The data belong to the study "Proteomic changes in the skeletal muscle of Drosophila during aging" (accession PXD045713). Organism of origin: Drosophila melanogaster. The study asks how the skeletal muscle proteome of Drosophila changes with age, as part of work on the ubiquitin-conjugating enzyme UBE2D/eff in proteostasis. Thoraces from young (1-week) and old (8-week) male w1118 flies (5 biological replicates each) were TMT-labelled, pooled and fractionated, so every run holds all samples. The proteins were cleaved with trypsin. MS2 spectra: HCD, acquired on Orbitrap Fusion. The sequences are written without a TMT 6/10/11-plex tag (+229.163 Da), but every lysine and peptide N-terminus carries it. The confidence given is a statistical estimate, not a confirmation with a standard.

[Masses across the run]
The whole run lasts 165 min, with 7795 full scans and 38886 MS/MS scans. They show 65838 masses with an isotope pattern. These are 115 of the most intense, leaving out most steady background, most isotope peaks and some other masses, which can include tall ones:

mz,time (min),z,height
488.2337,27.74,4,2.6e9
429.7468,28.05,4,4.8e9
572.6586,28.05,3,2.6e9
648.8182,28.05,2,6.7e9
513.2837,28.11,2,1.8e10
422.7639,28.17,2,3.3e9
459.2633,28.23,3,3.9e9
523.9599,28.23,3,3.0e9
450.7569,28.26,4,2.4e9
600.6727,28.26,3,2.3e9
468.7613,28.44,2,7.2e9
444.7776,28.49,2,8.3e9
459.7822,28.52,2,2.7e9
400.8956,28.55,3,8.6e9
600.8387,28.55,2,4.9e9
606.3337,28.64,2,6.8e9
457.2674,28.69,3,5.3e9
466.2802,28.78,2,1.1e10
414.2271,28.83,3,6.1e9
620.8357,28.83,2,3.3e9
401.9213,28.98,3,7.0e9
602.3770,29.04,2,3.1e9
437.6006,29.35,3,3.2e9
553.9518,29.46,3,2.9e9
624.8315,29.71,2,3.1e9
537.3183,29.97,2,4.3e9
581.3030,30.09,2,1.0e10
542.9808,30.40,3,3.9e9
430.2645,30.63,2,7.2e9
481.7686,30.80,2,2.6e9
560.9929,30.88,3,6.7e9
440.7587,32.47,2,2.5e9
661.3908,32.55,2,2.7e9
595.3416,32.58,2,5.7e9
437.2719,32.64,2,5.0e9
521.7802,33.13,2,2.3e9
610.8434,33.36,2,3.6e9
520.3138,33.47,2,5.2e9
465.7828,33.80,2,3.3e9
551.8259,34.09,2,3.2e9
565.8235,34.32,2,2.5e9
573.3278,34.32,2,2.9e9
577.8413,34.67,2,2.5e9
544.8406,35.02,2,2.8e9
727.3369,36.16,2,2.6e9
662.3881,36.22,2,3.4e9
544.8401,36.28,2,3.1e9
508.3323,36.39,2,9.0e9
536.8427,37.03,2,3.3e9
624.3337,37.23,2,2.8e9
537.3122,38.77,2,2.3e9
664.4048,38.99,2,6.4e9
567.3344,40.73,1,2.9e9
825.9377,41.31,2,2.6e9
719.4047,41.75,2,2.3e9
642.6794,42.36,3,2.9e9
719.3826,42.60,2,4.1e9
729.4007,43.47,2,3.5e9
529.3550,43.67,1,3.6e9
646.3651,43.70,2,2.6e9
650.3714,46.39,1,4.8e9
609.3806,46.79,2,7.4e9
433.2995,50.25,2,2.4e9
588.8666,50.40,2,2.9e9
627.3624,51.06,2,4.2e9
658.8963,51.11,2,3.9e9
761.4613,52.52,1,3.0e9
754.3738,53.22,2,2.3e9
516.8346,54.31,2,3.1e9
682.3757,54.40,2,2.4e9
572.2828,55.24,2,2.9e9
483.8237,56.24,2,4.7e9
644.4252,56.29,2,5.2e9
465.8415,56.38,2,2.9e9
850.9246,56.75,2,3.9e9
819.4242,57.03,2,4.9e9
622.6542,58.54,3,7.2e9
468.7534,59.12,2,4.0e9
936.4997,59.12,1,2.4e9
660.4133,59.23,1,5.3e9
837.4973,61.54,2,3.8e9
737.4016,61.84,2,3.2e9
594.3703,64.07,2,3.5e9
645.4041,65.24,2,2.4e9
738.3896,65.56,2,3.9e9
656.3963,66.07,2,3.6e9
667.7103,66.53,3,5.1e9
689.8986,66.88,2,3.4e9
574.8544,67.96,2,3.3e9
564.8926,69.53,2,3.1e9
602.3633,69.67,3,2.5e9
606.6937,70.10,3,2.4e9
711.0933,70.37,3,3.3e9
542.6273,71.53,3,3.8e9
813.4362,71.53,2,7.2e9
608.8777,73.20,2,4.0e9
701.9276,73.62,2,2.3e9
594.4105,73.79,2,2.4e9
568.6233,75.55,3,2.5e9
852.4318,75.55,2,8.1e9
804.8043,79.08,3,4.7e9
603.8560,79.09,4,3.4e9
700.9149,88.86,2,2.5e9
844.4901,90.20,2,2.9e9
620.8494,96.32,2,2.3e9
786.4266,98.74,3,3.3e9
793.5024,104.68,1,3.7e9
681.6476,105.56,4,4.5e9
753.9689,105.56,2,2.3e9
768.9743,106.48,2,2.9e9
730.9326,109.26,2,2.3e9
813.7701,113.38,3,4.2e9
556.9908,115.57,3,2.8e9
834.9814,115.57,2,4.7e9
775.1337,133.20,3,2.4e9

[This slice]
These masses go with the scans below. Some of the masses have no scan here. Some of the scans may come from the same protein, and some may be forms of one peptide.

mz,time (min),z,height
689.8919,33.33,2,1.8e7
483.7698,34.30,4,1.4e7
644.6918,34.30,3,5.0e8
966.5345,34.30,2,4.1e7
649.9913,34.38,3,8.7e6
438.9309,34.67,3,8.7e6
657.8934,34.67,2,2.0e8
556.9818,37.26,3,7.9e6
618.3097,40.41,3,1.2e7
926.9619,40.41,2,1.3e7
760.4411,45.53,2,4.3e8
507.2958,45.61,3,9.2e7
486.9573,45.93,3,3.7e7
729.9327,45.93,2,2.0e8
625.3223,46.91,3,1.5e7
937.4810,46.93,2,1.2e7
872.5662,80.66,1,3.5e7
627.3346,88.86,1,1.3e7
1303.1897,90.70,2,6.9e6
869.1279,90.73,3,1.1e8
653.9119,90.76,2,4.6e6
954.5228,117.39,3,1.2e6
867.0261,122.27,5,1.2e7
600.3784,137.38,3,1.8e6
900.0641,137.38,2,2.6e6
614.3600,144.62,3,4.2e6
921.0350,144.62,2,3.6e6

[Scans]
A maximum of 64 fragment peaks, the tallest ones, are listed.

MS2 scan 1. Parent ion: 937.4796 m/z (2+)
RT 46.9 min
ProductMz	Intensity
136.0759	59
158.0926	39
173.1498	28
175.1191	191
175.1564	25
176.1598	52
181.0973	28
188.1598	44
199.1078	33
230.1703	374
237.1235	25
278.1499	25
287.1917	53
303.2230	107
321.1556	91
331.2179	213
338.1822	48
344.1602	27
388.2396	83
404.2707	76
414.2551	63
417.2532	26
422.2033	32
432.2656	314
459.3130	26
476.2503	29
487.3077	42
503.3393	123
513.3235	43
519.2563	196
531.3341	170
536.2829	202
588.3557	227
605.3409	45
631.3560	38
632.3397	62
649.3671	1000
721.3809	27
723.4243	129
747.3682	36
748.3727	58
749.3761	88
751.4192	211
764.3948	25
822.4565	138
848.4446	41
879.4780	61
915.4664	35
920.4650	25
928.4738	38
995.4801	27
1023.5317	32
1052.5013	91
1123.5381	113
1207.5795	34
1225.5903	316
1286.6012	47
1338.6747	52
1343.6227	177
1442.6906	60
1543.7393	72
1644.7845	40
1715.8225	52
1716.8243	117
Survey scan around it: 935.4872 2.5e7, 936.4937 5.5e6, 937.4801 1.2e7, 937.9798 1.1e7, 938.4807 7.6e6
Likeliest peptide: TTVGYAGGSSDLPTYR
Est. probability: 99%
From: Peptide methionine sulfoxide reductase (MsrA, P08761)
Marked peaks: y(1) = 175.12, y(2) = 338.18, y(4) = 536.28, y(5) = 649.37, y(6) = 764.39, y(9) = 995.48, y(10) = 1052.50, y(11) = 1123.54, y(12) = 1286.60, y(13) = 1343.62, y(14) = 1442.69, y(15) = 1543.74, b(1) = 331.22, b(2) = 432.27, b(3) = 531.33, b(4) = 588.36, b(5) = 751.42, b(6) = 822.46, b(7) = 879.48, b(9) = 1023.53, b(11) = 1225.59, b(12) = 1338.67, y(1)-NH3 = 158.09, y(2)-NH3 = 321.16, y(3)-NH3 = 422.20, y(4)-NH3 = 519.26, y(5)-H2O = 631.36, y(5)-NH3 = 632.34, y(6)-NH3 = 747.37, b(2)-H2O = 414.26, b(3)-H2O = 513.32, b(11)-H2O = 1207.58, a(1) = 303.22, a(2) = 404.27, a(3) = 503.34, a(5) = 723.42, precursor-H2O 2+ = 928.47, int. PT-H2O = 181.10, int. PT = 199.11, immonium Y = 136.08, tag ion = 230.17

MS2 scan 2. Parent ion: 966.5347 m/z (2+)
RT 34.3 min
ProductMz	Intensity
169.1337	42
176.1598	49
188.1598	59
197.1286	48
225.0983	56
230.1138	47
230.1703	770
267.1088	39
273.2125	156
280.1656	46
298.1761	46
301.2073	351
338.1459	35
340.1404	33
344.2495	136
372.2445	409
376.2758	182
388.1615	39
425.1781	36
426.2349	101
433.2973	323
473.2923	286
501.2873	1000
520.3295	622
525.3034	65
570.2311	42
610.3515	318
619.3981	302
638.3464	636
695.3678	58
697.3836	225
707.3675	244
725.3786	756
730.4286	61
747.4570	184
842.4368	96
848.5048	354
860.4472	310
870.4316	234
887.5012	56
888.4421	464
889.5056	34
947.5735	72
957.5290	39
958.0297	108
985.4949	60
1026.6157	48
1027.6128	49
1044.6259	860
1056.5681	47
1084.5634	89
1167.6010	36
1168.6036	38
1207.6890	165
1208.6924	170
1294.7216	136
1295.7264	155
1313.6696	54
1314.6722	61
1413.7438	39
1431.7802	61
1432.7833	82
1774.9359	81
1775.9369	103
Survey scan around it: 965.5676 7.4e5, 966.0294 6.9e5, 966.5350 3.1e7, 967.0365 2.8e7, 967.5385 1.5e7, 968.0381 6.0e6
Likeliest peptide: AAEHSYPVTQVSGK
Est. probability: 99%
From: LD36566p (CG1532, Q7K0S8)
Marked peaks: y(1) = 376.28, y(2) = 433.30, y(3) = 520.33, y(4) = 619.40, y(5) = 747.46, y(6) = 848.50, y(7) = 947.57, y(8) = 1044.63, y(9) = 1207.69, y(10) = 1294.72, y(11) = 1431.78, b(1) = 301.21, b(2) = 372.24, b(3) = 501.29, b(4) = 638.35, b(5) = 725.38, b(6) = 888.44, b(7) = 985.49, b(8) = 1084.56, b(10) = 1313.67, y(5)-NH3 = 730.43, y(8)-H2O = 1026.62, b(5)-H2O = 707.37, b(6)-H2O = 870.43, b(9)-H2O = 1167.60, a(1) = 273.21, a(2) = 344.25, a(3) = 473.29, a(4) = 610.35, a(5) = 697.38, a(6) = 860.45, a(8) = 1056.57, precursor-H2O 2+ = 957.53, precursor-NH3 2+ = 958.03, int. PV-CO = 169.13, int. PV = 197.13, int. HS = 225.10, int. TQ = 230.11, int. EH = 267.11, int. PVT-H2O = 280.17, int. PVT = 298.18, int. AEH = 338.15, int. HSY = 388.16, int. AEHS = 425.18, int. PVTQ = 426.23, int. PVTQV = 525.30, tag ion = 230.17, y(8)-H2O isotope = 1027.61, b(9)-H2O isotope = 1168.60, y(9) isotope = 1208.69, y(10) isotope = 1295.73, b(10) isotope = 1314.67, y(11) isotope = 1432.78

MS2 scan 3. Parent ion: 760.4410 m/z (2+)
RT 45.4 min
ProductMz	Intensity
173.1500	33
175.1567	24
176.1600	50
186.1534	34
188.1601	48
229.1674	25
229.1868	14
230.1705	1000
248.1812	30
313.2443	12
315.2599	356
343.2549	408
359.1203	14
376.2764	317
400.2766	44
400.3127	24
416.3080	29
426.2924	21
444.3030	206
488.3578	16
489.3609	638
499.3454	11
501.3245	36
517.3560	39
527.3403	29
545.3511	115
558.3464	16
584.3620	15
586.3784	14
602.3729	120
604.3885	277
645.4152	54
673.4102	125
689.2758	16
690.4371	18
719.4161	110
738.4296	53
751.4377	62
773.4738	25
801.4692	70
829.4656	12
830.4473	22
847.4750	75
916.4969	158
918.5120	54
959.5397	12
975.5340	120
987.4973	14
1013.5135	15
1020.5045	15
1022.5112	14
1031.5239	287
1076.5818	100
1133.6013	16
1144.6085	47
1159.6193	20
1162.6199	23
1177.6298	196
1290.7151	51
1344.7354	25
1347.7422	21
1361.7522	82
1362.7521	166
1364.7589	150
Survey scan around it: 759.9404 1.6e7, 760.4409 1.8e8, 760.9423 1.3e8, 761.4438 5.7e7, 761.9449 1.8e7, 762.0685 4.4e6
Likeliest peptide: ITTGAQDDLK
Est. probability: 99%
From: AFG3 like matrix AAA peptidase subunit 2, isoform A (Afg3l2, Q8T4G5)
Marked peaks: y(1) = 376.28, y(2) = 489.36, y(3) = 604.39, y(4) = 719.42, y(5) = 847.48, y(6) = 918.51, y(7) = 975.53, y(8) = 1076.58, y(9) = 1177.63, b(1) = 343.25, b(2) = 444.30, b(3) = 545.35, b(4) = 602.37, b(5) = 673.41, b(6) = 801.47, b(7) = 916.50, b(8) = 1031.52, b(9) = 1144.61, y(3)-H2O = 586.38, y(5)-H2O = 829.47, y(5)-NH3 = 830.45, y(9)-H2O = 1159.62, b(2)-H2O = 426.29, b(3)-H2O = 527.34, b(4)-H2O = 584.36, b(8)-H2O = 1013.51, a(1) = 315.26, a(2) = 416.31, a(3) = 517.36, a(5) = 645.42, a(6) = 773.47, precursor-H2O 2+ = 751.44, int. QDD = 359.12, tag ion = 230.17

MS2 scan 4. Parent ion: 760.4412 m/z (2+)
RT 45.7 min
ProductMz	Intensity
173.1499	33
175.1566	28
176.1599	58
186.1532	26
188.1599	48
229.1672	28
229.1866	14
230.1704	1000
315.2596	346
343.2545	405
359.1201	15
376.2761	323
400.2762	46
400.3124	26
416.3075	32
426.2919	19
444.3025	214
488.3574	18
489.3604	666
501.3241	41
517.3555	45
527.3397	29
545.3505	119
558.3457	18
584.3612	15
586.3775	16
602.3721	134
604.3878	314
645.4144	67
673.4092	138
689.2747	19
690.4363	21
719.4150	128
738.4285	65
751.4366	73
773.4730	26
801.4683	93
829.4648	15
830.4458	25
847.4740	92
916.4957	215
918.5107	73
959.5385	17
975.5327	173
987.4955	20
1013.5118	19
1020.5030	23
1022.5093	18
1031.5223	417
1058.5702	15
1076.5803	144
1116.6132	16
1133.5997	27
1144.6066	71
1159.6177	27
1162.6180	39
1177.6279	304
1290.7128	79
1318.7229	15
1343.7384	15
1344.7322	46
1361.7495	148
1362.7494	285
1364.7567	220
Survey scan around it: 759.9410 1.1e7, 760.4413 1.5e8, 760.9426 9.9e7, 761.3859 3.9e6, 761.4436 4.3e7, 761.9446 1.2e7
Same precursor as scan 3 and at about the same time. The peaks in common include that scan's y(2), y(3), y(4), y(5), y(6), y(7), y(8) and y(9).
Likeliest peptide: ITTGAQDDLK
Est. probability: 99%
From: AFG3 like matrix AAA peptidase subunit 2, isoform A (Afg3l2, Q8T4G5)
Marked peaks: y(1) = 376.28, y(2) = 489.36, y(3) = 604.39, y(4) = 719.42, y(5) = 847.47, y(6) = 918.51, y(7) = 975.53, y(8) = 1076.58, y(9) = 1177.63, b(1) = 343.25, b(2) = 444.30, b(3) = 545.35, b(4) = 602.37, b(5) = 673.41, b(6) = 801.47, b(7) = 916.50, b(8) = 1031.52, b(9) = 1144.61, y(3)-H2O = 586.38, y(5)-H2O = 829.46, y(5)-NH3 = 830.45, y(8)-H2O = 1058.57, y(9)-H2O = 1159.62, b(2)-H2O = 426.29, b(3)-H2O = 527.34, b(4)-H2O = 584.36, b(8)-H2O = 1013.51, a(1) = 315.26, a(2) = 416.31, a(3) = 517.36, a(5) = 645.41, a(6) = 773.47, a(9) = 1116.61, precursor-H2O 2+ = 751.44, int. QDD = 359.12, tag ion = 230.17

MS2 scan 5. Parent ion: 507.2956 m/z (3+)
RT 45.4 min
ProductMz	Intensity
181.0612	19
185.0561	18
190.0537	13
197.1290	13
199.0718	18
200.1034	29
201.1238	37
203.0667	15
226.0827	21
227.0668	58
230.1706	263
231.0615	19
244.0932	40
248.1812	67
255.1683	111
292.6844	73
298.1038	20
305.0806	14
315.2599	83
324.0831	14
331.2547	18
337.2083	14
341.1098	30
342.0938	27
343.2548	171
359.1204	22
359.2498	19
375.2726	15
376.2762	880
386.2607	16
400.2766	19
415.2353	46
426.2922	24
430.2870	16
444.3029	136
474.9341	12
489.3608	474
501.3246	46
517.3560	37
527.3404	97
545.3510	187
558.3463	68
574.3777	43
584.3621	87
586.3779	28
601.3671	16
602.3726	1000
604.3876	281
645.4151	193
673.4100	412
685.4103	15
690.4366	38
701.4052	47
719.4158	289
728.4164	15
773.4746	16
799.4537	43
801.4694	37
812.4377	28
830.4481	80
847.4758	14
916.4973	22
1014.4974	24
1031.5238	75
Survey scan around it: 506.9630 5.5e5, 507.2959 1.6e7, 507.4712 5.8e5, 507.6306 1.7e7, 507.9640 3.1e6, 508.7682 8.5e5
The same neutral mass as scan 3, at another charge and at about the same time. The peaks in common include that scan's b(6), b(7), b(8), y(1), y(2), y(3), y(4) and y(5).
Likeliest peptide: ITTGAQDDLK
Est. probability: 99%
From: AFG3 like matrix AAA peptidase subunit 2, isoform A (Afg3l2, Q8T4G5)
Marked peaks: y(1) = 376.28, y(2) = 489.36, y(3) = 604.39, y(4) = 719.42, y(5) = 847.48, b(1) = 343.25, b(2) = 444.30, b(3) = 545.35, b(4) = 602.37, b(5) = 673.41, b(6) = 801.47, b(7) = 916.50, b(8) = 1031.52, y(1)-NH3 = 359.25, y(3)-H2O = 586.38, y(4)-H2O = 701.41, y(5)-NH3 = 830.45, y(5)-H2O 2+ = 415.24, b(2)-H2O = 426.29, b(3)-H2O = 527.34, b(4)-H2O = 584.36, b(8)-NH3 = 1014.50, a(1) = 315.26, a(3) = 517.36, a(4) = 574.38, a(5) = 645.42, a(6) = 773.47, int. AQ = 200.10, int. DD-CO = 203.07, int. DD = 231.06, int. QD = 244.09, int. QDD = 359.12, tag ion = 230.17

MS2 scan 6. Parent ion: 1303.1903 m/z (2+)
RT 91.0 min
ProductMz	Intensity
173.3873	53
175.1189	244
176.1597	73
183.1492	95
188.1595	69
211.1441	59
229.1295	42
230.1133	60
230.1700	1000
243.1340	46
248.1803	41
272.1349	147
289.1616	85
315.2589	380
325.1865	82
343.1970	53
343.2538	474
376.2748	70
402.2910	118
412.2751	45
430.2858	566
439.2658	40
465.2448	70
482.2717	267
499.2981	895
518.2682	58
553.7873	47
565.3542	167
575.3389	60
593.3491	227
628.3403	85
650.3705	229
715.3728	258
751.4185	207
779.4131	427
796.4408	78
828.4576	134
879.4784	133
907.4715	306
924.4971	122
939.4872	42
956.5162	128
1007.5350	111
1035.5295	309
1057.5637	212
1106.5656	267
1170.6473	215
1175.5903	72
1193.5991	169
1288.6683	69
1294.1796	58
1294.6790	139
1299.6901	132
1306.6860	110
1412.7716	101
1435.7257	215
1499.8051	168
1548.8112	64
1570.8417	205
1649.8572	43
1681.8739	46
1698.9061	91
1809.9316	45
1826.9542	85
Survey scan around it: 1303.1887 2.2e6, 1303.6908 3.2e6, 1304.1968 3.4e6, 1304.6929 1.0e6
Likeliest peptide: LSYGEQQASLEITQISEPINR
Est. probability: 99%
From: LD36566p (CG1532, Q7K0S8)
Marked peaks: y(1) = 175.12, y(2) = 289.16, y(4) = 499.30, y(5) = 628.34, y(6) = 715.37, y(7) = 828.46, y(8) = 956.52, y(9) = 1057.56, y(10) = 1170.65, y(11) = 1299.69, y(12) = 1412.77, y(13) = 1499.81, y(14) = 1570.84, y(15) = 1698.91, y(16) = 1826.95, b(1) = 343.25, b(2) = 430.29, b(3) = 593.35, b(4) = 650.37, b(5) = 779.41, b(6) = 907.47, b(7) = 1035.53, b(8) = 1106.57, b(9) = 1193.60, b(10) = 1306.69, b(11) = 1435.73, b(12) = 1548.81, b(13) = 1649.86, y(2)-NH3 = 272.13, y(4)-NH3 = 482.27, y(8)-NH3 = 939.49, y(15)-NH3 = 1681.87, y(16)-NH3 = 1809.93, b(2)-H2O = 412.28, b(3)-H2O = 575.34, b(9)-H2O = 1175.59, b(10)-H2O = 1288.67, a(1) = 315.26, a(2) = 402.29, a(3) = 565.35, a(5) = 751.42, a(6) = 879.48, a(7) = 1007.54, precursor-H2O 2+ = 1294.18, precursor-NH3 2+ = 1294.68, int. PI-CO = 183.15, int. PI = 211.14, int. TQ = 230.11, int. LE = 243.13, int. PIN = 325.19, int. ITQ = 343.20, tag ion = 230.17

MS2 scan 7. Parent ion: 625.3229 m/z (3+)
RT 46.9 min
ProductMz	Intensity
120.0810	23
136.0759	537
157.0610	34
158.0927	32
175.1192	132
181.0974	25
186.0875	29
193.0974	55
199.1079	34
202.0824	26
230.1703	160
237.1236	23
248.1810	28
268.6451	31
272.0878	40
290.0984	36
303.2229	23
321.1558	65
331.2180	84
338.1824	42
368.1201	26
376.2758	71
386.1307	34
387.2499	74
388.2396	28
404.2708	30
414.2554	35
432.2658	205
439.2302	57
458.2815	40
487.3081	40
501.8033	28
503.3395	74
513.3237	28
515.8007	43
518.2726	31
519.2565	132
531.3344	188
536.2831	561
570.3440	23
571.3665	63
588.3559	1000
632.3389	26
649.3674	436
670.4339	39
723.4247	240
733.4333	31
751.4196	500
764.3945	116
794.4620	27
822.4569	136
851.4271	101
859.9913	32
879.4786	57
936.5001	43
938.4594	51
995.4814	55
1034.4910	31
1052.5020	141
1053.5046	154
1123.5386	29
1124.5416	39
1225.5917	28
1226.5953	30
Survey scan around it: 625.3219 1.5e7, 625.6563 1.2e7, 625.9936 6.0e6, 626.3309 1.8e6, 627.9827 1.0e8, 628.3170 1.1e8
The same neutral mass as scan 1, in a different charge state and at about the same time. Recurring here: that scan's y(1), y(2), y(4), y(5), y(6), y(9), y(10) and y(11).
Likeliest peptide: TTVGYAGGSSDLPTYR
Est. probability: 99%
From: Peptide methionine sulfoxide reductase (MsrA, P08761)
Marked peaks: y(1) = 175.12, y(2) = 338.18, y(3) = 439.23, y(4) = 536.28, y(4) 2+ = 268.65, y(5) = 649.37, y(6) = 764.39, y(7) = 851.43, y(8) = 938.46, y(9) = 995.48, y(10) = 1052.50, y(11) = 1123.54, b(1) = 331.22, b(2) = 432.27, b(3) = 531.33, b(4) = 588.36, b(5) = 751.42, b(6) = 822.46, b(7) = 879.48, b(8) = 936.50, b(11) = 1225.59, y(1)-NH3 = 158.09, y(2)-NH3 = 321.16, y(4)-H2O = 518.27, y(4)-NH3 = 519.26, y(5)-NH3 = 632.34, y(10)-H2O = 1034.49, b(2)-H2O = 414.26, b(3)-H2O = 513.32, b(4)-H2O = 570.34, a(1) = 303.22, a(2) = 404.27, a(3) = 503.34, a(5) = 723.42, a(6) = 794.46, int. PT-H2O = 181.10, int. AGG = 186.09, int. PT = 199.11, int. GGS = 202.08, int. SSD-H2O = 272.09, int. SSD = 290.10, immonium Y = 136.08, tag ion = 230.17, y(10) isotope = 1053.50, y(11) isotope = 1124.54, b(11) isotope = 1226.60

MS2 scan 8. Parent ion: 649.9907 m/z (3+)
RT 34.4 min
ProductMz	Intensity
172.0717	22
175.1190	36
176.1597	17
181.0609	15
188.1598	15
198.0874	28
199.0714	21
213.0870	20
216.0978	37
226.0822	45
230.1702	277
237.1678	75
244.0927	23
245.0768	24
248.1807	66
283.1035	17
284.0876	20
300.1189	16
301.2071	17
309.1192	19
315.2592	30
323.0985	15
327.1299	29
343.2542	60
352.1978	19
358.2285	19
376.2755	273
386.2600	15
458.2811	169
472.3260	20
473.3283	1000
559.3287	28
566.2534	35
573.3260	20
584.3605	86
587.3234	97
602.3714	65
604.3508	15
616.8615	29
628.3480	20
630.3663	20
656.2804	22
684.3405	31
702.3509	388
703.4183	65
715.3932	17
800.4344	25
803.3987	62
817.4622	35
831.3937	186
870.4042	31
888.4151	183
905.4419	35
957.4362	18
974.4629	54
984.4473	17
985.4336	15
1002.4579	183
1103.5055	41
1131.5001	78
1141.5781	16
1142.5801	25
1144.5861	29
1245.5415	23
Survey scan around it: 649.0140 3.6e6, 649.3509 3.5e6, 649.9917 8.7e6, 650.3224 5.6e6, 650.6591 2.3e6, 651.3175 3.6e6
Likeliest peptide: LDEDEGNENTEPK
Est. probability: 99%
From: Serrate RNA effector molecule homolog (Ars2, Q9V9K7)
Marked peaks: y(1) = 376.28, y(2) = 473.33, y(2) 2+ = 237.17, y(3) = 602.37, y(4) = 703.42, y(5) = 817.46, b(1) = 343.25, b(2) = 458.28, b(3) = 587.32, b(4) = 702.35, b(5) = 831.39, b(6) = 888.42, b(7) = 1002.46, b(8) = 1131.50, b(9) = 1245.54, y(3)-H2O = 584.36, y(5)-NH3 = 800.43, b(4)-H2O = 684.34, b(6)-H2O = 870.40, b(7)-H2O = 984.45, b(7)-NH3 = 985.43, a(1) = 315.26, a(3) = 559.33, a(5) = 803.40, a(7) = 974.46, a(8) = 1103.51, int. GN = 172.07, int. NT-H2O = 198.09, int. NT = 216.10, int. NE-H2O = 226.08, int. NE = 244.09, int. DE = 245.08, tag ion = 230.17

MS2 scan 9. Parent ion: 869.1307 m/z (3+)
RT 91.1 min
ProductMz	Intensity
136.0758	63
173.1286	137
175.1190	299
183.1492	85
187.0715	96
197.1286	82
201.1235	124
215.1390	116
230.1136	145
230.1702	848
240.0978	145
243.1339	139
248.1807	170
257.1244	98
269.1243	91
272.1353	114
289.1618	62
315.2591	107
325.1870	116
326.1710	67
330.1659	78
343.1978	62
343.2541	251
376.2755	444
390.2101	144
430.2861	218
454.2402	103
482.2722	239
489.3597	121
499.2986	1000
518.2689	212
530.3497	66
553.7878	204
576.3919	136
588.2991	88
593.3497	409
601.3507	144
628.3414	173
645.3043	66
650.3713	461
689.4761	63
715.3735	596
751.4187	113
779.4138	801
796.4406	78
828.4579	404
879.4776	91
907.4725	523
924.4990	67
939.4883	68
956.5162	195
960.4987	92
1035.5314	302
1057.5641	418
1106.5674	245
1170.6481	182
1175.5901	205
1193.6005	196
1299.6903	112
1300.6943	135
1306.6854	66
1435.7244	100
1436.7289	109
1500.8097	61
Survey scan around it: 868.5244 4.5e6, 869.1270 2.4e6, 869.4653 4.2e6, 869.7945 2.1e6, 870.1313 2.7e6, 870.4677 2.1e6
Same neutral mass as scan 6, in a different charge state and at about the same time. Shared peaks include scan 6's y(4), y(5), y(6), y(7), y(8), y(9), y(10) and y(11).
Likeliest peptide: LSYGEQQASLEITQISEPINR
Est. probability: 99%
From: LD36566p (CG1532, Q7K0S8)
Marked peaks: y(1) = 175.12, y(2) = 289.16, y(4) = 499.30, y(5) = 628.34, y(6) = 715.37, y(7) = 828.46, y(8) = 956.52, y(9) = 1057.56, y(10) = 1170.65, y(11) = 1299.69, b(1) = 343.25, b(2) = 430.29, b(3) = 593.35, b(4) = 650.37, b(5) = 779.41, b(6) = 907.47, b(7) = 1035.53, b(8) = 1106.57, b(9) = 1193.60, b(10) = 1306.69, b(11) = 1435.72, y(2)-NH3 = 272.14, y(4)-NH3 = 482.27, y(8)-NH3 = 939.49, b(9)-H2O = 1175.59, a(1) = 315.26, a(5) = 751.42, a(6) = 879.48, int. SL-CO = 173.13, int. GE = 187.07, int. IT-H2O = 197.13, int. SL = 201.12, int. IT = 215.14, int. TQ = 230.11, int. LE = 243.13, int. QQ = 257.12, int. PIN = 325.19, int. SLE = 330.17, int. ITQ = 343.20, immonium Y = 136.08, tag ion = 230.17, y(11) isotope = 1300.69, b(11) isotope = 1436.73

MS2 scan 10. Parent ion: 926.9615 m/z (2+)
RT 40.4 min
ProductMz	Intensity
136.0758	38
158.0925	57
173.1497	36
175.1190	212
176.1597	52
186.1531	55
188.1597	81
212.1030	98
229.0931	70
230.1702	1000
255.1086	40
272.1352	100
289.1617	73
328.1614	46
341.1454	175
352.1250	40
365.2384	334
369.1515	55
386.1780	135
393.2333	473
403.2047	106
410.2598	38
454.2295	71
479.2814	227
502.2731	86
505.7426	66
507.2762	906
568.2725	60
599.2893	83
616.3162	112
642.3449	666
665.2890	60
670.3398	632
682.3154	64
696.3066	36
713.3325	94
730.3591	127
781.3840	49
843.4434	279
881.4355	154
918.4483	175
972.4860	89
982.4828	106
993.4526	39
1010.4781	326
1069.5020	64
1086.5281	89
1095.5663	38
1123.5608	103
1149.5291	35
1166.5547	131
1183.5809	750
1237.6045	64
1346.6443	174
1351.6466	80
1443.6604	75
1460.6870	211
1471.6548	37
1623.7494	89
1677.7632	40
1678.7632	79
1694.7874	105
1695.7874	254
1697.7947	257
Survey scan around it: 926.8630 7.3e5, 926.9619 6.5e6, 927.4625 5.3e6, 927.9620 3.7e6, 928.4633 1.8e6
Likeliest peptide: YNYPNELNNVNNR
Est. probability: 99%
From: RE40670p (Q5U190)
Marked peaks: y(1) = 175.12, y(2) = 289.16, y(3) = 403.20, y(4) = 502.27, y(5) = 616.32, y(6) = 730.36, y(7) = 843.44, y(8) = 972.49, y(9) = 1086.53, y(10) = 1183.58, y(11) = 1346.64, y(12) = 1460.69, b(1) = 393.23, b(2) = 507.28, b(3) = 670.34, b(5) = 881.44, b(6) = 1010.48, b(7) = 1123.56, b(8) = 1237.60, b(9) = 1351.65, y(1)-NH3 = 158.09, y(2)-NH3 = 272.14, y(3)-NH3 = 386.18, y(5)-NH3 = 599.29, y(6)-NH3 = 713.33, y(9)-NH3 = 1069.50, y(10)-NH3 = 1166.55, y(12)-NH3 = 1443.66, b(6)-NH3 = 993.45, a(1) = 365.24, a(2) = 479.28, a(3) = 642.34, a(6) = 982.48, a(7) = 1095.57, precursor-NH3 2+ = 918.45, int. PN = 212.10, int. NN = 229.09, int. NNV = 328.16, int. PNE = 341.15, int. PNEL = 454.23, int. PNELN = 568.27, int. PNELNN = 682.32, immonium Y = 136.08, tag ion = 230.17

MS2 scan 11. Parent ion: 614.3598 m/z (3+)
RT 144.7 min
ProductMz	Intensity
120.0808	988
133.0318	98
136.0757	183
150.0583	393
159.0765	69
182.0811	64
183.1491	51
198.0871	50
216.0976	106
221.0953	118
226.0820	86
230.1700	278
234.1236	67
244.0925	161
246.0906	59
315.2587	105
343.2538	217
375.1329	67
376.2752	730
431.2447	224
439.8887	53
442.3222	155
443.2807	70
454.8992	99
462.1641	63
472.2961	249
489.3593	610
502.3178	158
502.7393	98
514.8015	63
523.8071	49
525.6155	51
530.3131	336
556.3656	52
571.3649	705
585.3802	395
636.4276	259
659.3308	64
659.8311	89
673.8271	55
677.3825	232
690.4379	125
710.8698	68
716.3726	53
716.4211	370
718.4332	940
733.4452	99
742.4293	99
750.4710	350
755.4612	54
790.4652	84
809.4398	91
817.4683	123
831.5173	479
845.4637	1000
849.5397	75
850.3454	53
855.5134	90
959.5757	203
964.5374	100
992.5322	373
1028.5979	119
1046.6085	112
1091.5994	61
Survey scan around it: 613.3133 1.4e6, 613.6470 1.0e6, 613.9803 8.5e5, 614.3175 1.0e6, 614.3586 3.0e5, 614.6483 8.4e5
Likeliest peptide: IEIMEFVNFLK
Est. probability: 99%
From: AFG3 like matrix AAA peptidase subunit 2, isoform A (Afg3l2, Q8T4G5)
Marked peaks: y(1) = 376.28, y(2) = 489.36, y(3) = 636.43, y(4) = 750.47, y(5) = 849.54, b(1) = 343.25, b(2) = 472.30, b(3) = 585.38, b(4) = 716.42, b(5) = 845.46, b(6) = 992.53, b(7) = 1091.60, y(4)-NH3 = 733.45, a(1) = 315.26, a(5) = 817.47, a(6) = 964.54, immonium F = 120.08, tag ion = 230.17

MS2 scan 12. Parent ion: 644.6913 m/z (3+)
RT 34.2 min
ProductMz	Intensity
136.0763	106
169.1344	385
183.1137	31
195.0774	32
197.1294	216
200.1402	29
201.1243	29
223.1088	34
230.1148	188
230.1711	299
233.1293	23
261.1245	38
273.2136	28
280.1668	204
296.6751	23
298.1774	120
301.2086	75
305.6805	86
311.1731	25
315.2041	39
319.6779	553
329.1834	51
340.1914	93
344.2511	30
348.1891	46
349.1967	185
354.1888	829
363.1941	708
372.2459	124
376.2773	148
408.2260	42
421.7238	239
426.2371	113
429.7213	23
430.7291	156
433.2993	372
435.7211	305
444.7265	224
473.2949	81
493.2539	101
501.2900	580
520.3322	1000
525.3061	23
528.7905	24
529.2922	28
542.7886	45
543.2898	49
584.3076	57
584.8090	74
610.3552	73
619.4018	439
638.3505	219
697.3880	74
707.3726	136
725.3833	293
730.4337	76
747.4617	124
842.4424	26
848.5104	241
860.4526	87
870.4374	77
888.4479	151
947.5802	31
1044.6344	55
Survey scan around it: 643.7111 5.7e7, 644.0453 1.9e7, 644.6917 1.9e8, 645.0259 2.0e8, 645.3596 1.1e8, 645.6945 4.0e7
The same neutral mass as scan 2, at another charge and at about the same time. Shared peaks include that scan's y(1), y(2), y(3), y(4), y(5), y(6), y(7) and y(8).
Likeliest peptide: AAEHSYPVTQVSGK
Est. probability: 99%
From: LD36566p (CG1532, Q7K0S8)
Marked peaks: y(1) = 376.28, y(2) = 433.30, y(3) = 520.33, y(4) = 619.40, y(5) = 747.46, y(6) = 848.51, y(7) = 947.58, y(8) = 1044.63, b(1) = 301.21, b(2) = 372.25, b(3) = 501.29, b(4) = 638.35, b(4) 2+ = 319.68, b(5) = 725.38, b(5) 2+ = 363.19, b(6) = 888.45, b(6) 2+ = 444.73, b(7) 2+ = 493.25, b(8) 2+ = 542.79, y(5)-NH3 = 730.43, b(5)-H2O = 707.37, b(5)-H2O 2+ = 354.19, b(6)-H2O = 870.44, b(6)-H2O 2+ = 435.72, b(9)-H2O 2+ = 584.31, a(1) = 273.21, a(2) = 344.25, a(3) = 473.29, a(4) = 610.36, a(5) = 697.39, a(6) = 860.45, int. PV-CO = 169.13, int. VT-H2O = 183.11, int. PV = 197.13, int. VT = 201.12, int. TQ = 230.11, int. YP-CO = 233.13, int. YP = 261.12, int. PVT-H2O = 280.17, int. PVT = 298.18, int. VTQ-H2O = 311.17, int. VTQ = 329.18, int. PVTQ = 426.24, int. PVTQV = 525.31, immonium Y = 136.08, tag ion = 230.17, b(8) 2+ isotope = 543.29, b(9)-H2O 2+ isotope = 584.81

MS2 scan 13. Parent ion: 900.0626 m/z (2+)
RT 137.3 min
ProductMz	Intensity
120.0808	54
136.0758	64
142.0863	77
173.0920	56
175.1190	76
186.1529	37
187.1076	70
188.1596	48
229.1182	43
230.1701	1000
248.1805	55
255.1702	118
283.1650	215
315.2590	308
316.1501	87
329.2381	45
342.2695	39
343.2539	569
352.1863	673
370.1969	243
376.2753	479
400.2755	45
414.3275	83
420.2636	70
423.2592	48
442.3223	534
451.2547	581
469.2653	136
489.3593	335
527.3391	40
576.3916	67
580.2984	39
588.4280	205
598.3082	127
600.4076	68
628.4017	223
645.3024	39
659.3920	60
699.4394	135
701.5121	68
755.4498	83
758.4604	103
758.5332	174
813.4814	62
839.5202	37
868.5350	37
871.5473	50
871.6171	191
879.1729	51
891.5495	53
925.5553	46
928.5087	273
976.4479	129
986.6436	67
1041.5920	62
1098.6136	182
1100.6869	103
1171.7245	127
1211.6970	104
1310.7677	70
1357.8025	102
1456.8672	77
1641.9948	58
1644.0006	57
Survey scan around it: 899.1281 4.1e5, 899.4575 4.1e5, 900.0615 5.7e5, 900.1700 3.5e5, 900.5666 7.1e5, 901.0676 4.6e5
Likeliest peptide: IVWANDLGLVLK
Est. probability: 99%
From: SD17909p (Cnx99A, Q86P47)
Marked peaks: y(1) = 376.28, y(2) = 489.36, y(3) = 588.43, y(4) = 701.51, y(5) = 758.53, y(6) = 871.62, y(7) = 986.64, y(8) = 1100.69, y(9) = 1171.72, y(10) = 1357.80, y(11) = 1456.87, b(1) = 343.25, b(2) = 442.32, b(3) = 628.40, b(4) = 699.44, b(5) = 813.48, b(6) = 928.51, b(7) = 1041.59, b(8) = 1098.61, b(9) = 1211.70, b(10) = 1310.77, a(1) = 315.26, a(2) = 414.33, a(3) = 600.41, precursor-NH3 2+ = 891.55, int. DL = 229.12, tag ion = 230.17

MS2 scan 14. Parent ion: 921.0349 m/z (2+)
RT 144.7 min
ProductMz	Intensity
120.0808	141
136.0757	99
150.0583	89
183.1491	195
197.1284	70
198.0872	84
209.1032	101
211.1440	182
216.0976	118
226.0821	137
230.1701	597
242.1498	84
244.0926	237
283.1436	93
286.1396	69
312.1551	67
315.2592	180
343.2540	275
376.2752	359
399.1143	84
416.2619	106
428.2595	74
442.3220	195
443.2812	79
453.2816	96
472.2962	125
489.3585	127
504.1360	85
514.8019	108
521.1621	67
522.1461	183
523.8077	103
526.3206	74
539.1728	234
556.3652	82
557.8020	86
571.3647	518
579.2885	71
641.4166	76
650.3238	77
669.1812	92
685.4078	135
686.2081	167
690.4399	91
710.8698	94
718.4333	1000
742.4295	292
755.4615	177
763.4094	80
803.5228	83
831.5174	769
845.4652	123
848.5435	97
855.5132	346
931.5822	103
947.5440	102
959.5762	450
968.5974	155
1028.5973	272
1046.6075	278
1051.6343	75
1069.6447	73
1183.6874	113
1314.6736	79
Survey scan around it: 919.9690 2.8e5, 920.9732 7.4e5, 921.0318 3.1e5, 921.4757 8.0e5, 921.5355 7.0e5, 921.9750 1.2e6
Same neutral mass as scan 11, in a different charge state and at about the same time. Shared peaks include that scan's b(1), b(2), b(5), y(1) and y(2).
Likeliest peptide: IEIMEFVNFLK
Est. probability: 90%
From: AFG3 like matrix AAA peptidase subunit 2, isoform A (Afg3l2, Q8T4G5)
Marked peaks: y(1) = 376.28, y(2) = 489.36, b(1) = 343.25, b(2) = 472.30, b(5) = 845.47, a(1) = 315.26, immonium F = 120.08, tag ion = 230.17

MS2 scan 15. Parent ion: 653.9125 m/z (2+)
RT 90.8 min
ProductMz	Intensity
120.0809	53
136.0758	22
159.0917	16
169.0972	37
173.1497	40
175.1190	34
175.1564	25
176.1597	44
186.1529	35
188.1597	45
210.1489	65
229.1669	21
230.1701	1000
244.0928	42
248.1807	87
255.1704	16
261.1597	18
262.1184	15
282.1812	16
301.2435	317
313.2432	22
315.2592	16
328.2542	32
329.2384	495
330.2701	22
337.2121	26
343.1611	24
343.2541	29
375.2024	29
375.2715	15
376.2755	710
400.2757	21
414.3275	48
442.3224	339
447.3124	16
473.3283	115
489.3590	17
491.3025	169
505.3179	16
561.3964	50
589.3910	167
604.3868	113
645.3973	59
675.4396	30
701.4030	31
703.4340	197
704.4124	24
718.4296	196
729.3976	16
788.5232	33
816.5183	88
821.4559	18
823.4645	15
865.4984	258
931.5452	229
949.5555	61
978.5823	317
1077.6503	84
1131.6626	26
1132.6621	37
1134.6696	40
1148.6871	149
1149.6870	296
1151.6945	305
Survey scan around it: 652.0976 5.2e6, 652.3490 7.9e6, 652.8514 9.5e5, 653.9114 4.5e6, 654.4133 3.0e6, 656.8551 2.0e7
Likeliest peptide: VLFNLDK
Est. probability: 99%
From: LP06141p (Dmel\CG15544, Q9VA34)
Marked peaks: y(1) = 376.28, y(2) = 491.30, y(3) = 604.39, y(4) = 718.43, y(5) = 865.50, y(6) = 978.58, b(1) = 329.24, b(2) = 442.32, b(3) = 589.39, b(4) = 703.43, b(5) = 816.52, b(6) = 931.55, y(4)-NH3 = 701.40, a(1) = 301.24, a(2) = 414.33, a(3) = 561.40, a(4) = 675.44, a(5) = 788.52, precursor-NH3 2+ = 645.40, int. LF = 261.16, int. FN = 262.12, int. NLD = 343.16, int. LFN = 375.20, immonium F = 120.08, tag ion = 230.17

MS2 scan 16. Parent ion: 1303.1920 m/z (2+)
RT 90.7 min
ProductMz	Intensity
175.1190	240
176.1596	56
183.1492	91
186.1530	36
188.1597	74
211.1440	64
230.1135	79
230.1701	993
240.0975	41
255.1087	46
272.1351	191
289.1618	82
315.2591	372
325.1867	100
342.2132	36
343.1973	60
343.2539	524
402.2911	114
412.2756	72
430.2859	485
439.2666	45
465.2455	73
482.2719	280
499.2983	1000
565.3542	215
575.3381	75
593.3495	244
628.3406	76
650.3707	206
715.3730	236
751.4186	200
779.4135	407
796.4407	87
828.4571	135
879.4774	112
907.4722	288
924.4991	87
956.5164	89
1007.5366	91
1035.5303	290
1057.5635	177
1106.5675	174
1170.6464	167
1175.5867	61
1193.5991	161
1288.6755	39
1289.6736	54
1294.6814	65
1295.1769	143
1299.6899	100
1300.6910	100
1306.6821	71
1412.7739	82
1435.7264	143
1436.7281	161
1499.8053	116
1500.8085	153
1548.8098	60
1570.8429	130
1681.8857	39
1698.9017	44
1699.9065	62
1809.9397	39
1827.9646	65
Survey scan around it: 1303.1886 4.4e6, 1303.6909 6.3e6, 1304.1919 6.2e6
The same neutral mass as scan 9, at another charge and at about the same time. Recurring here: that scan's y(4), y(5), y(6), y(7), y(8), y(9), y(10) and y(11).
Likeliest peptide: LSYGEQQASLEITQISEPINR
Est. probability: 99%
From: LD36566p (CG1532, Q7K0S8)
Marked peaks: y(1) = 175.12, y(2) = 289.16, y(4) = 499.30, y(5) = 628.34, y(6) = 715.37, y(7) = 828.46, y(8) = 956.52, y(9) = 1057.56, y(10) = 1170.65, y(11) = 1299.69, y(12) = 1412.77, y(13) = 1499.81, y(14) = 1570.84, y(15) = 1698.90, b(1) = 343.25, b(2) = 430.29, b(3) = 593.35, b(4) = 650.37, b(5) = 779.41, b(6) = 907.47, b(7) = 1035.53, b(8) = 1106.57, b(9) = 1193.60, b(10) = 1306.68, b(11) = 1435.73, b(12) = 1548.81, y(2)-NH3 = 272.14, y(4)-NH3 = 482.27, y(15)-NH3 = 1681.89, y(16)-NH3 = 1809.94, b(2)-H2O = 412.28, b(3)-H2O = 575.34, b(9)-H2O = 1175.59, b(10)-H2O = 1288.68, a(1) = 315.26, a(2) = 402.29, a(3) = 565.35, a(5) = 751.42, a(6) = 879.48, a(7) = 1007.54, precursor-NH3 2+ = 1294.68, int. PI-CO = 183.15, int. PI = 211.14, int. TQ = 230.11, int. PIN = 325.19, int. ITQ = 343.20, tag ion = 230.17, b(10)-H2O isotope = 1289.67, precursor-NH3 2+ isotope = 1295.18, y(11) isotope = 1300.69, b(11) isotope = 1436.73, y(13) isotope = 1500.81, y(15) isotope = 1699.91

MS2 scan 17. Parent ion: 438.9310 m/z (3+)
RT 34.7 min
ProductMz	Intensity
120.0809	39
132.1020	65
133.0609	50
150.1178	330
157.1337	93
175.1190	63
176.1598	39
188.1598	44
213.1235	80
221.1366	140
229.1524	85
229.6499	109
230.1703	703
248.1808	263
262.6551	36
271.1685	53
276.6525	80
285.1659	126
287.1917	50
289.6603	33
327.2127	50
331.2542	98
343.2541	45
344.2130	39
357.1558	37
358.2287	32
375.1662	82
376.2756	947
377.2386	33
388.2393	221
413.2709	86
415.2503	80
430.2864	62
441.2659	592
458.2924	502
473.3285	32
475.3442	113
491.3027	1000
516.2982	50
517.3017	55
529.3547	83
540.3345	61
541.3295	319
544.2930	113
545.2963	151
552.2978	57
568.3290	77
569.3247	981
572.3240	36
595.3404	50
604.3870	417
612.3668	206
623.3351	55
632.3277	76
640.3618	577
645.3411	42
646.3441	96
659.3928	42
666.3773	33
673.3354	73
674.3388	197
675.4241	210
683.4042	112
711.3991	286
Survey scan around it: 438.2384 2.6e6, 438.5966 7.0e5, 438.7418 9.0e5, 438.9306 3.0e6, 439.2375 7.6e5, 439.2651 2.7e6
Likeliest peptide: PNQAAIDK
Est. probability: 90%
Marked peaks: y(1) = 376.28, y(2) = 491.30, y(3) = 604.39, y(4) = 675.42, b(2) = 441.27, b(3) = 569.32, b(4) = 640.36, b(5) = 711.40, b(3)-NH3 = 552.30, b(4)-NH3 = 623.34, a(2) = 413.27, a(3) = 541.33, a(4) = 612.37, a(5) = 683.40, tag ion = 230.17

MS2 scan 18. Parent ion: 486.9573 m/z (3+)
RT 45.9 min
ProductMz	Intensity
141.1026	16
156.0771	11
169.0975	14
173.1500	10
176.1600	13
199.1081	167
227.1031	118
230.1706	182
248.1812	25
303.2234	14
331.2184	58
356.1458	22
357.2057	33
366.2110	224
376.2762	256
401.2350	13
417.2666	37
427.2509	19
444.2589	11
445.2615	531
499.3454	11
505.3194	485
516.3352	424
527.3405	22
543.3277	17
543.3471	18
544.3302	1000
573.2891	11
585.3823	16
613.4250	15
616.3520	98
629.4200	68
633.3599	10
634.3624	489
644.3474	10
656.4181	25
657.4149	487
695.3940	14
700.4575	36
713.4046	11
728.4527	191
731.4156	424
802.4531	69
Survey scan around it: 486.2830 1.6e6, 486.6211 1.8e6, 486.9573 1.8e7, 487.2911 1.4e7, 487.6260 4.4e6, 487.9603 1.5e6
Likeliest peptide: TNVLAPEEK
Est. probability: 99%
From: AFG3 like matrix AAA peptidase subunit 2, isoform A (Afg3l2, Q8T4G5)
Marked peaks: y(1) = 376.28, y(2) = 505.32, y(3) = 634.36, y(4) = 731.42, y(4) 2+ = 366.21, y(5) = 802.45, b(1) = 331.22, b(2) = 445.26, b(3) = 544.33, b(4) = 657.41, b(5) = 728.45, y(3)-H2O = 616.35, y(4)-H2O = 713.40, y(4)-H2O 2+ = 357.21, b(2)-H2O = 427.25, a(1) = 303.22, a(2) = 417.27, a(3) = 516.34, a(4) = 629.42, a(5) = 700.46, int. AP-CO = 141.10, int. AP = 169.10, int. PE-CO = 199.11, int. PE = 227.10, int. PEE = 356.15, tag ion = 230.17

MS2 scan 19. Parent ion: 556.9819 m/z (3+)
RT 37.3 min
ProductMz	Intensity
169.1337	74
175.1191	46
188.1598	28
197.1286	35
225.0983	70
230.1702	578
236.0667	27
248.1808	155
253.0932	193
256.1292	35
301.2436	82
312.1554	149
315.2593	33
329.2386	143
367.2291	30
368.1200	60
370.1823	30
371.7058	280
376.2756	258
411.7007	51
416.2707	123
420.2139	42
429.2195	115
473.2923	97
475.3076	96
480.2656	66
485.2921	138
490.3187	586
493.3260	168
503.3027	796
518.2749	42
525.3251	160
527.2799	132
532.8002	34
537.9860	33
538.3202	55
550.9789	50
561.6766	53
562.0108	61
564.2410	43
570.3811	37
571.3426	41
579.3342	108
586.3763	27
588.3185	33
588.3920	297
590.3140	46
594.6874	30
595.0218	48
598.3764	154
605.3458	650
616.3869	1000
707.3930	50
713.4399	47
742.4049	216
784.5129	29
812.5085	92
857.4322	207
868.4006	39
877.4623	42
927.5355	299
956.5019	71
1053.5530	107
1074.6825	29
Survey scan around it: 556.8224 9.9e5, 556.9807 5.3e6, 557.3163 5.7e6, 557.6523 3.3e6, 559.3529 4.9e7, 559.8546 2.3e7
Likeliest peptide: VSSIPVDHDNK
Est. probability: 99%
From: Krueppel target at 95D, isoform A (Pacs, Q9VCE7)
Marked peaks: y(1) = 376.28, y(2) = 490.32, y(3) = 605.35, y(4) = 742.40, y(4) 2+ = 371.71, y(5) = 857.43, y(5) 2+ = 429.22, y(6) = 956.50, y(7) = 1053.55, y(7) 2+ = 527.28, b(1) = 329.24, b(2) = 416.27, b(3) = 503.30, b(4) = 616.39, b(5) = 713.44, b(6) = 812.51, b(7) = 927.54, b(8) 2+ = 532.80, b(9) 2+ = 590.31, y(2)-NH3 = 473.29, y(3)-NH3 = 588.32, y(5)-H2O 2+ = 420.21, y(7)-H2O 2+ = 518.27, b(3)-H2O = 485.29, b(4)-H2O = 598.38, a(1) = 301.24, a(3) = 475.31, a(4) = 588.39, a(6) = 784.51, precursor-H2O 3+ = 550.98, int. PV-CO = 169.13, int. PV = 197.13, int. DH-CO = 225.10, int. DH = 253.09, int. PVD = 312.16, int. DHD = 368.12, int. PVDHD = 564.24, tag ion = 230.17

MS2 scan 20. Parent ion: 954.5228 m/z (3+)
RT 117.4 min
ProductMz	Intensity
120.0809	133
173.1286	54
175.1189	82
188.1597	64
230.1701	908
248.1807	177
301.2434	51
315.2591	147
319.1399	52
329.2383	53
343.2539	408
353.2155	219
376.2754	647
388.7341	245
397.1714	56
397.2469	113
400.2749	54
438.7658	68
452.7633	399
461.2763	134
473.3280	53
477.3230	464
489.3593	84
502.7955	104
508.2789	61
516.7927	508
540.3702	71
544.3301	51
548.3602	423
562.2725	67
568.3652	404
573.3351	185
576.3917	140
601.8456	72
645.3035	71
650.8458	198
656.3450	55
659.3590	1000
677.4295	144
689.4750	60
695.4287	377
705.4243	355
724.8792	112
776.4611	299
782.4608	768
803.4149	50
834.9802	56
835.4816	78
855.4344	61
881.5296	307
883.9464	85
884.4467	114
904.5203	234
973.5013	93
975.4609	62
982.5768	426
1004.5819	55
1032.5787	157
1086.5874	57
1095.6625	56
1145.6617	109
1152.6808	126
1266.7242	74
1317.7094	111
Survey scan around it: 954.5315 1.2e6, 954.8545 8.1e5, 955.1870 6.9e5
Likeliest peptide: LPQHAQQLGDMFNGLTVSFATK
Est. probability: 99%
From: Krueppel target at 95D, isoform A (Pacs, Q9VCE7)
Marked peaks: y(1) = 376.28, y(2) = 477.32, y(3) = 548.36, y(4) = 695.43, y(5) = 782.46, y(6) = 881.53, y(7) = 982.58, y(8) = 1095.66, y(9) = 1152.68, y(10) = 1266.72, b(1) = 343.25, b(3) = 568.37, b(4) = 705.42, b(4) 2+ = 353.22, b(5) = 776.46, b(5) 2+ = 388.73, b(6) = 904.52, b(6) 2+ = 452.76, b(7) = 1032.58, b(7) 2+ = 516.79, b(8) = 1145.66, b(8) 2+ = 573.34, b(9) 2+ = 601.85, b(10) = 1317.71, b(10) 2+ = 659.36, b(11) 2+ = 724.88, b(13) 2+ = 855.43, b(14) 2+ = 883.95, b(7)-NH3 2+ = 508.28, b(10)-NH3 2+ = 650.85, a(1) = 315.26, a(3) = 540.37, a(4) = 677.43, a(7) = 1004.58, int. FNG = 319.14, int. PQHAQ = 562.27, immonium F = 120.08, tag ion = 230.17, b(14) 2+ isotope = 884.45

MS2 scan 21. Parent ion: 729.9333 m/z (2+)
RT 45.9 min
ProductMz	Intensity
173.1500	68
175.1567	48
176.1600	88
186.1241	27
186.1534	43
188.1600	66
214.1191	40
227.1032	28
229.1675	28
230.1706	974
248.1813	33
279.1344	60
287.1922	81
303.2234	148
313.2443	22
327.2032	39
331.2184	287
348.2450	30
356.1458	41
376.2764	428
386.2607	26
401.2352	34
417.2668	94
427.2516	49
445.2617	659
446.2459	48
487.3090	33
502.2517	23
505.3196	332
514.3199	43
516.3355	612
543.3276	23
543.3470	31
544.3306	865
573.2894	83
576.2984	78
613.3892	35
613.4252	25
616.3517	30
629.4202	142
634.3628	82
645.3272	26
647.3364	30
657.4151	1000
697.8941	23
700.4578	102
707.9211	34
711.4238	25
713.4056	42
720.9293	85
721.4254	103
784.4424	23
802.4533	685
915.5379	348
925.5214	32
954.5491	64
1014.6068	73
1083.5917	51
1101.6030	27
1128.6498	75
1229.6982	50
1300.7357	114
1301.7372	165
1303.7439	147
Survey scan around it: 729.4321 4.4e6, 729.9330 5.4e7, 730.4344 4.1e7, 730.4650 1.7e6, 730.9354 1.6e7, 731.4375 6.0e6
The same neutral mass as scan 18, in a different charge state and at about the same time. Recurring here: scan 18's b(1), b(2), b(3), b(4), y(1), y(2), y(3) and y(5).
Likeliest peptide: TNVLAPEEK
Est. probability: 99%
From: AFG3 like matrix AAA peptidase subunit 2, isoform A (Afg3l2, Q8T4G5)
Marked peaks: y(1) = 376.28, y(2) = 505.32, y(3) = 634.36, y(5) = 802.45, y(6) = 915.54, y(7) = 1014.61, y(8) = 1128.65, b(1) = 331.22, b(2) = 445.26, b(3) = 544.33, b(4) = 657.42, b(7) = 954.55, b(8) = 1083.59, y(2)-H2O = 487.31, y(3)-H2O = 616.35, y(4)-H2O = 713.41, y(5)-H2O = 784.44, b(2)-H2O = 427.25, b(5)-NH3 = 711.42, a(1) = 303.22, a(2) = 417.27, a(3) = 516.34, a(4) = 629.42, precursor-H2O 2+ = 720.93, precursor-NH3 2+ = 721.43, int. NV-CO = 186.12, int. NV = 214.12, int. PE = 227.10, int. NVL = 327.20, int. PEE = 356.15, tag ion = 230.17

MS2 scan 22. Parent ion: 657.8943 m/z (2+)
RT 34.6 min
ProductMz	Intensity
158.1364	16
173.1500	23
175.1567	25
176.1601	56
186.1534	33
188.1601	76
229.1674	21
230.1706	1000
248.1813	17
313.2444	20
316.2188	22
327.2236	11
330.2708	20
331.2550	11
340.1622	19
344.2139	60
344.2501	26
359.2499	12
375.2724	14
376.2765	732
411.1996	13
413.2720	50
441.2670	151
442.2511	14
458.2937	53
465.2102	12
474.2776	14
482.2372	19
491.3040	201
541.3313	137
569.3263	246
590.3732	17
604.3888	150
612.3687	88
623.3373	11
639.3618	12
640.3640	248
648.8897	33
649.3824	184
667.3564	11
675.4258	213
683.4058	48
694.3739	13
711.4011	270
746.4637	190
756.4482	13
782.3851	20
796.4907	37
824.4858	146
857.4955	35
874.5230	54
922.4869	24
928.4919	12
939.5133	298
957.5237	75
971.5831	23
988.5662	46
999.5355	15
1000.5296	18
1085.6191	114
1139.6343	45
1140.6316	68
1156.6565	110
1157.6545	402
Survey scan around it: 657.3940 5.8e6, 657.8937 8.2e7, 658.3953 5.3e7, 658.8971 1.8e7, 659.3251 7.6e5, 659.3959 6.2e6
The same neutral mass as scan 17, at another charge and at about the same time. Recurring here: scan 17's b(2), b(3), b(4), b(5), y(1), y(2), y(3) and y(4).
Likeliest peptide: PNQAAIDK
Est. probability: 90%
Marked peaks: y(1) = 376.28, y(2) = 491.30, y(3) = 604.39, y(4) = 675.43, y(5) = 746.46, y(6) = 874.52, y(7) = 988.57, b(1) = 327.22, b(2) = 441.27, b(3) = 569.33, b(4) = 640.36, b(5) = 711.40, b(6) = 824.49, b(7) = 939.51, y(1)-NH3 = 359.25, y(2)-NH3 = 474.28, y(6)-NH3 = 857.50, b(4)-NH3 = 623.34, b(5)-NH3 = 694.37, b(7)-NH3 = 922.49, a(2) = 413.27, a(3) = 541.33, a(4) = 612.37, a(5) = 683.41, a(6) = 796.49, precursor-H2O 2+ = 648.89, precursor-NH3 2+ = 649.38, tag ion = 230.17

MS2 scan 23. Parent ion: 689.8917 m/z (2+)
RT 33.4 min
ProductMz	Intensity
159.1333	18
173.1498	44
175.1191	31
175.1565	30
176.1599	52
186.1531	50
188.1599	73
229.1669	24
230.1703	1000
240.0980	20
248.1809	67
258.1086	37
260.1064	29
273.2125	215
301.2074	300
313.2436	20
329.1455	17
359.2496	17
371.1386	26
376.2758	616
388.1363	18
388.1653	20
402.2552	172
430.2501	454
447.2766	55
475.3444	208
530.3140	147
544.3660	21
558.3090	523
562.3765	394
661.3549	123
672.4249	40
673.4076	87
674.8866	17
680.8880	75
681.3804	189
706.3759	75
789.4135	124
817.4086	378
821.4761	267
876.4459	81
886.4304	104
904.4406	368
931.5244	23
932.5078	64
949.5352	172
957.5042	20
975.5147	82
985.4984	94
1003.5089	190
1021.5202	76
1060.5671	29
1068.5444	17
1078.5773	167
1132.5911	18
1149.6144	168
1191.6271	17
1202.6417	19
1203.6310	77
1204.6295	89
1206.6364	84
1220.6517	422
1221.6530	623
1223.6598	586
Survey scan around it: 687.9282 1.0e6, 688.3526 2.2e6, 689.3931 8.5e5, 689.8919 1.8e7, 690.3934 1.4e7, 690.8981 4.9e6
Likeliest peptide: AEQMQSVK
Est. probability: 99%
From: Serrate RNA effector molecule homolog (Ars2, Q9V9K7)
Marked peaks: y(1) = 376.28, y(2) = 475.34, y(3) = 562.38, y(5) = 821.48, y(6) = 949.54, y(7) = 1078.58, b(1) = 301.21, b(2) = 430.25, b(3) = 558.31, b(5) = 817.41, b(6) = 904.44, b(7) = 1003.51, y(1)-NH3 = 359.25, y(3)-H2O = 544.37, y(4)-H2O = 672.42, y(4)-NH3 = 673.41, y(6)-H2O = 931.52, y(6)-NH3 = 932.51, y(7)-H2O = 1060.57, b(6)-H2O = 886.43, b(7)-H2O = 985.50, a(1) = 273.21, a(2) = 402.26, a(3) = 530.31, a(5) = 789.41, a(6) = 876.45, a(7) = 975.51, precursor-H2O 2+ = 680.89, precursor-NH3 2+ = 681.38, int. EQ-H2O = 240.10, int. EQ = 258.11, int. QM = 260.11, int. QMQ = 388.17, tag ion = 230.17

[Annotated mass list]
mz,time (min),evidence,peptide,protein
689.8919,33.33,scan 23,AEQMQSVK,Ars2
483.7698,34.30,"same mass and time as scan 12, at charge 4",AAEHSYPVTQVSGK,LD36566p (Q7K0S8)
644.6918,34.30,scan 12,AAEHSYPVTQVSGK,LD36566p (Q7K0S8)
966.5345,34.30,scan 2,AAEHSYPVTQVSGK,LD36566p (Q7K0S8)
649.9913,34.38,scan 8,LDEDEGNENTEPK,Ars2
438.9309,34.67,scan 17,PNQAAIDK,-
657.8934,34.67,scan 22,PNQAAIDK,-
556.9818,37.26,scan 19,VSSIPVDHDNK,Pacs
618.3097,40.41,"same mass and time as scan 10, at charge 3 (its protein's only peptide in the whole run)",YNYPNELNNVNNR,RE40670p (Q5U190) (rests on one peptide)
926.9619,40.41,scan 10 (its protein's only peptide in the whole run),YNYPNELNNVNNR,RE40670p (Q5U190) (rests on one peptide)
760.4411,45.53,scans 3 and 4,ITTGAQDDLK,Afg3l2
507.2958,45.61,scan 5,ITTGAQDDLK,Afg3l2
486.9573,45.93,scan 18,TNVLAPEEK,Afg3l2
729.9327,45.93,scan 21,TNVLAPEEK,Afg3l2
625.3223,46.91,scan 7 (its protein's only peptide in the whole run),TTVGYAGGSSDLPTYR,MsrA (rests on one peptide)
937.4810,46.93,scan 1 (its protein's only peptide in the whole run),TTVGYAGGSSDLPTYR,MsrA (rests on one peptide)
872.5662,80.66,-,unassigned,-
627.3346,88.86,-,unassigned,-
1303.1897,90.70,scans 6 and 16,LSYGEQQASLEITQISEPINR,LD36566p (Q7K0S8)
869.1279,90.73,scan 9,LSYGEQQASLEITQISEPINR,LD36566p (Q7K0S8)
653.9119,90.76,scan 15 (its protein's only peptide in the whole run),VLFNLDK,LP06141p (Q9VA34) (rests on one peptide)
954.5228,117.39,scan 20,LPQHAQQLGDMFNGLTVSFATK,Pacs
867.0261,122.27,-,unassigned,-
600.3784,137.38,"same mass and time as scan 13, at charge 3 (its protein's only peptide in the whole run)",IVWANDLGLVLK,Cnx99A (rests on one peptide)
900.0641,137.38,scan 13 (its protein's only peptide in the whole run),IVWANDLGLVLK,Cnx99A (rests on one peptide)
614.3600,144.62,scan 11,IEIMEFVNFLK,Afg3l2
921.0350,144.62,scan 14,IEIMEFVNFLK,Afg3l2

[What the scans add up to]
- Scans 2, 6, 9, 12 and 16: 2 peptides of LD36566p (CG1532, Q7K0S8). These scans cover residues 107-120 and 181-201 of its 293 residues.
- Scans 3, 4, 5, 11, 14, 18 and 21: 3 peptides of AFG3 like matrix AAA peptidase subunit 2, isoform A (Afg3l2, Q8T4G5). These scans cover residues 338-348, 578-586 and 660-669 of its 826 residues.
- Scans 8 and 23: 2 peptides of Serrate RNA effector molecule homolog (Ars2, Q9V9K7). These scans cover residues 288-295 and 429-441 of its 943 residues.
- Scans 19 and 20: 2 peptides of Krueppel target at 95D, isoform A (Pacs, Q9VCE7). These scans cover residues 267-277 and 1066-1087 of its 1175 residues.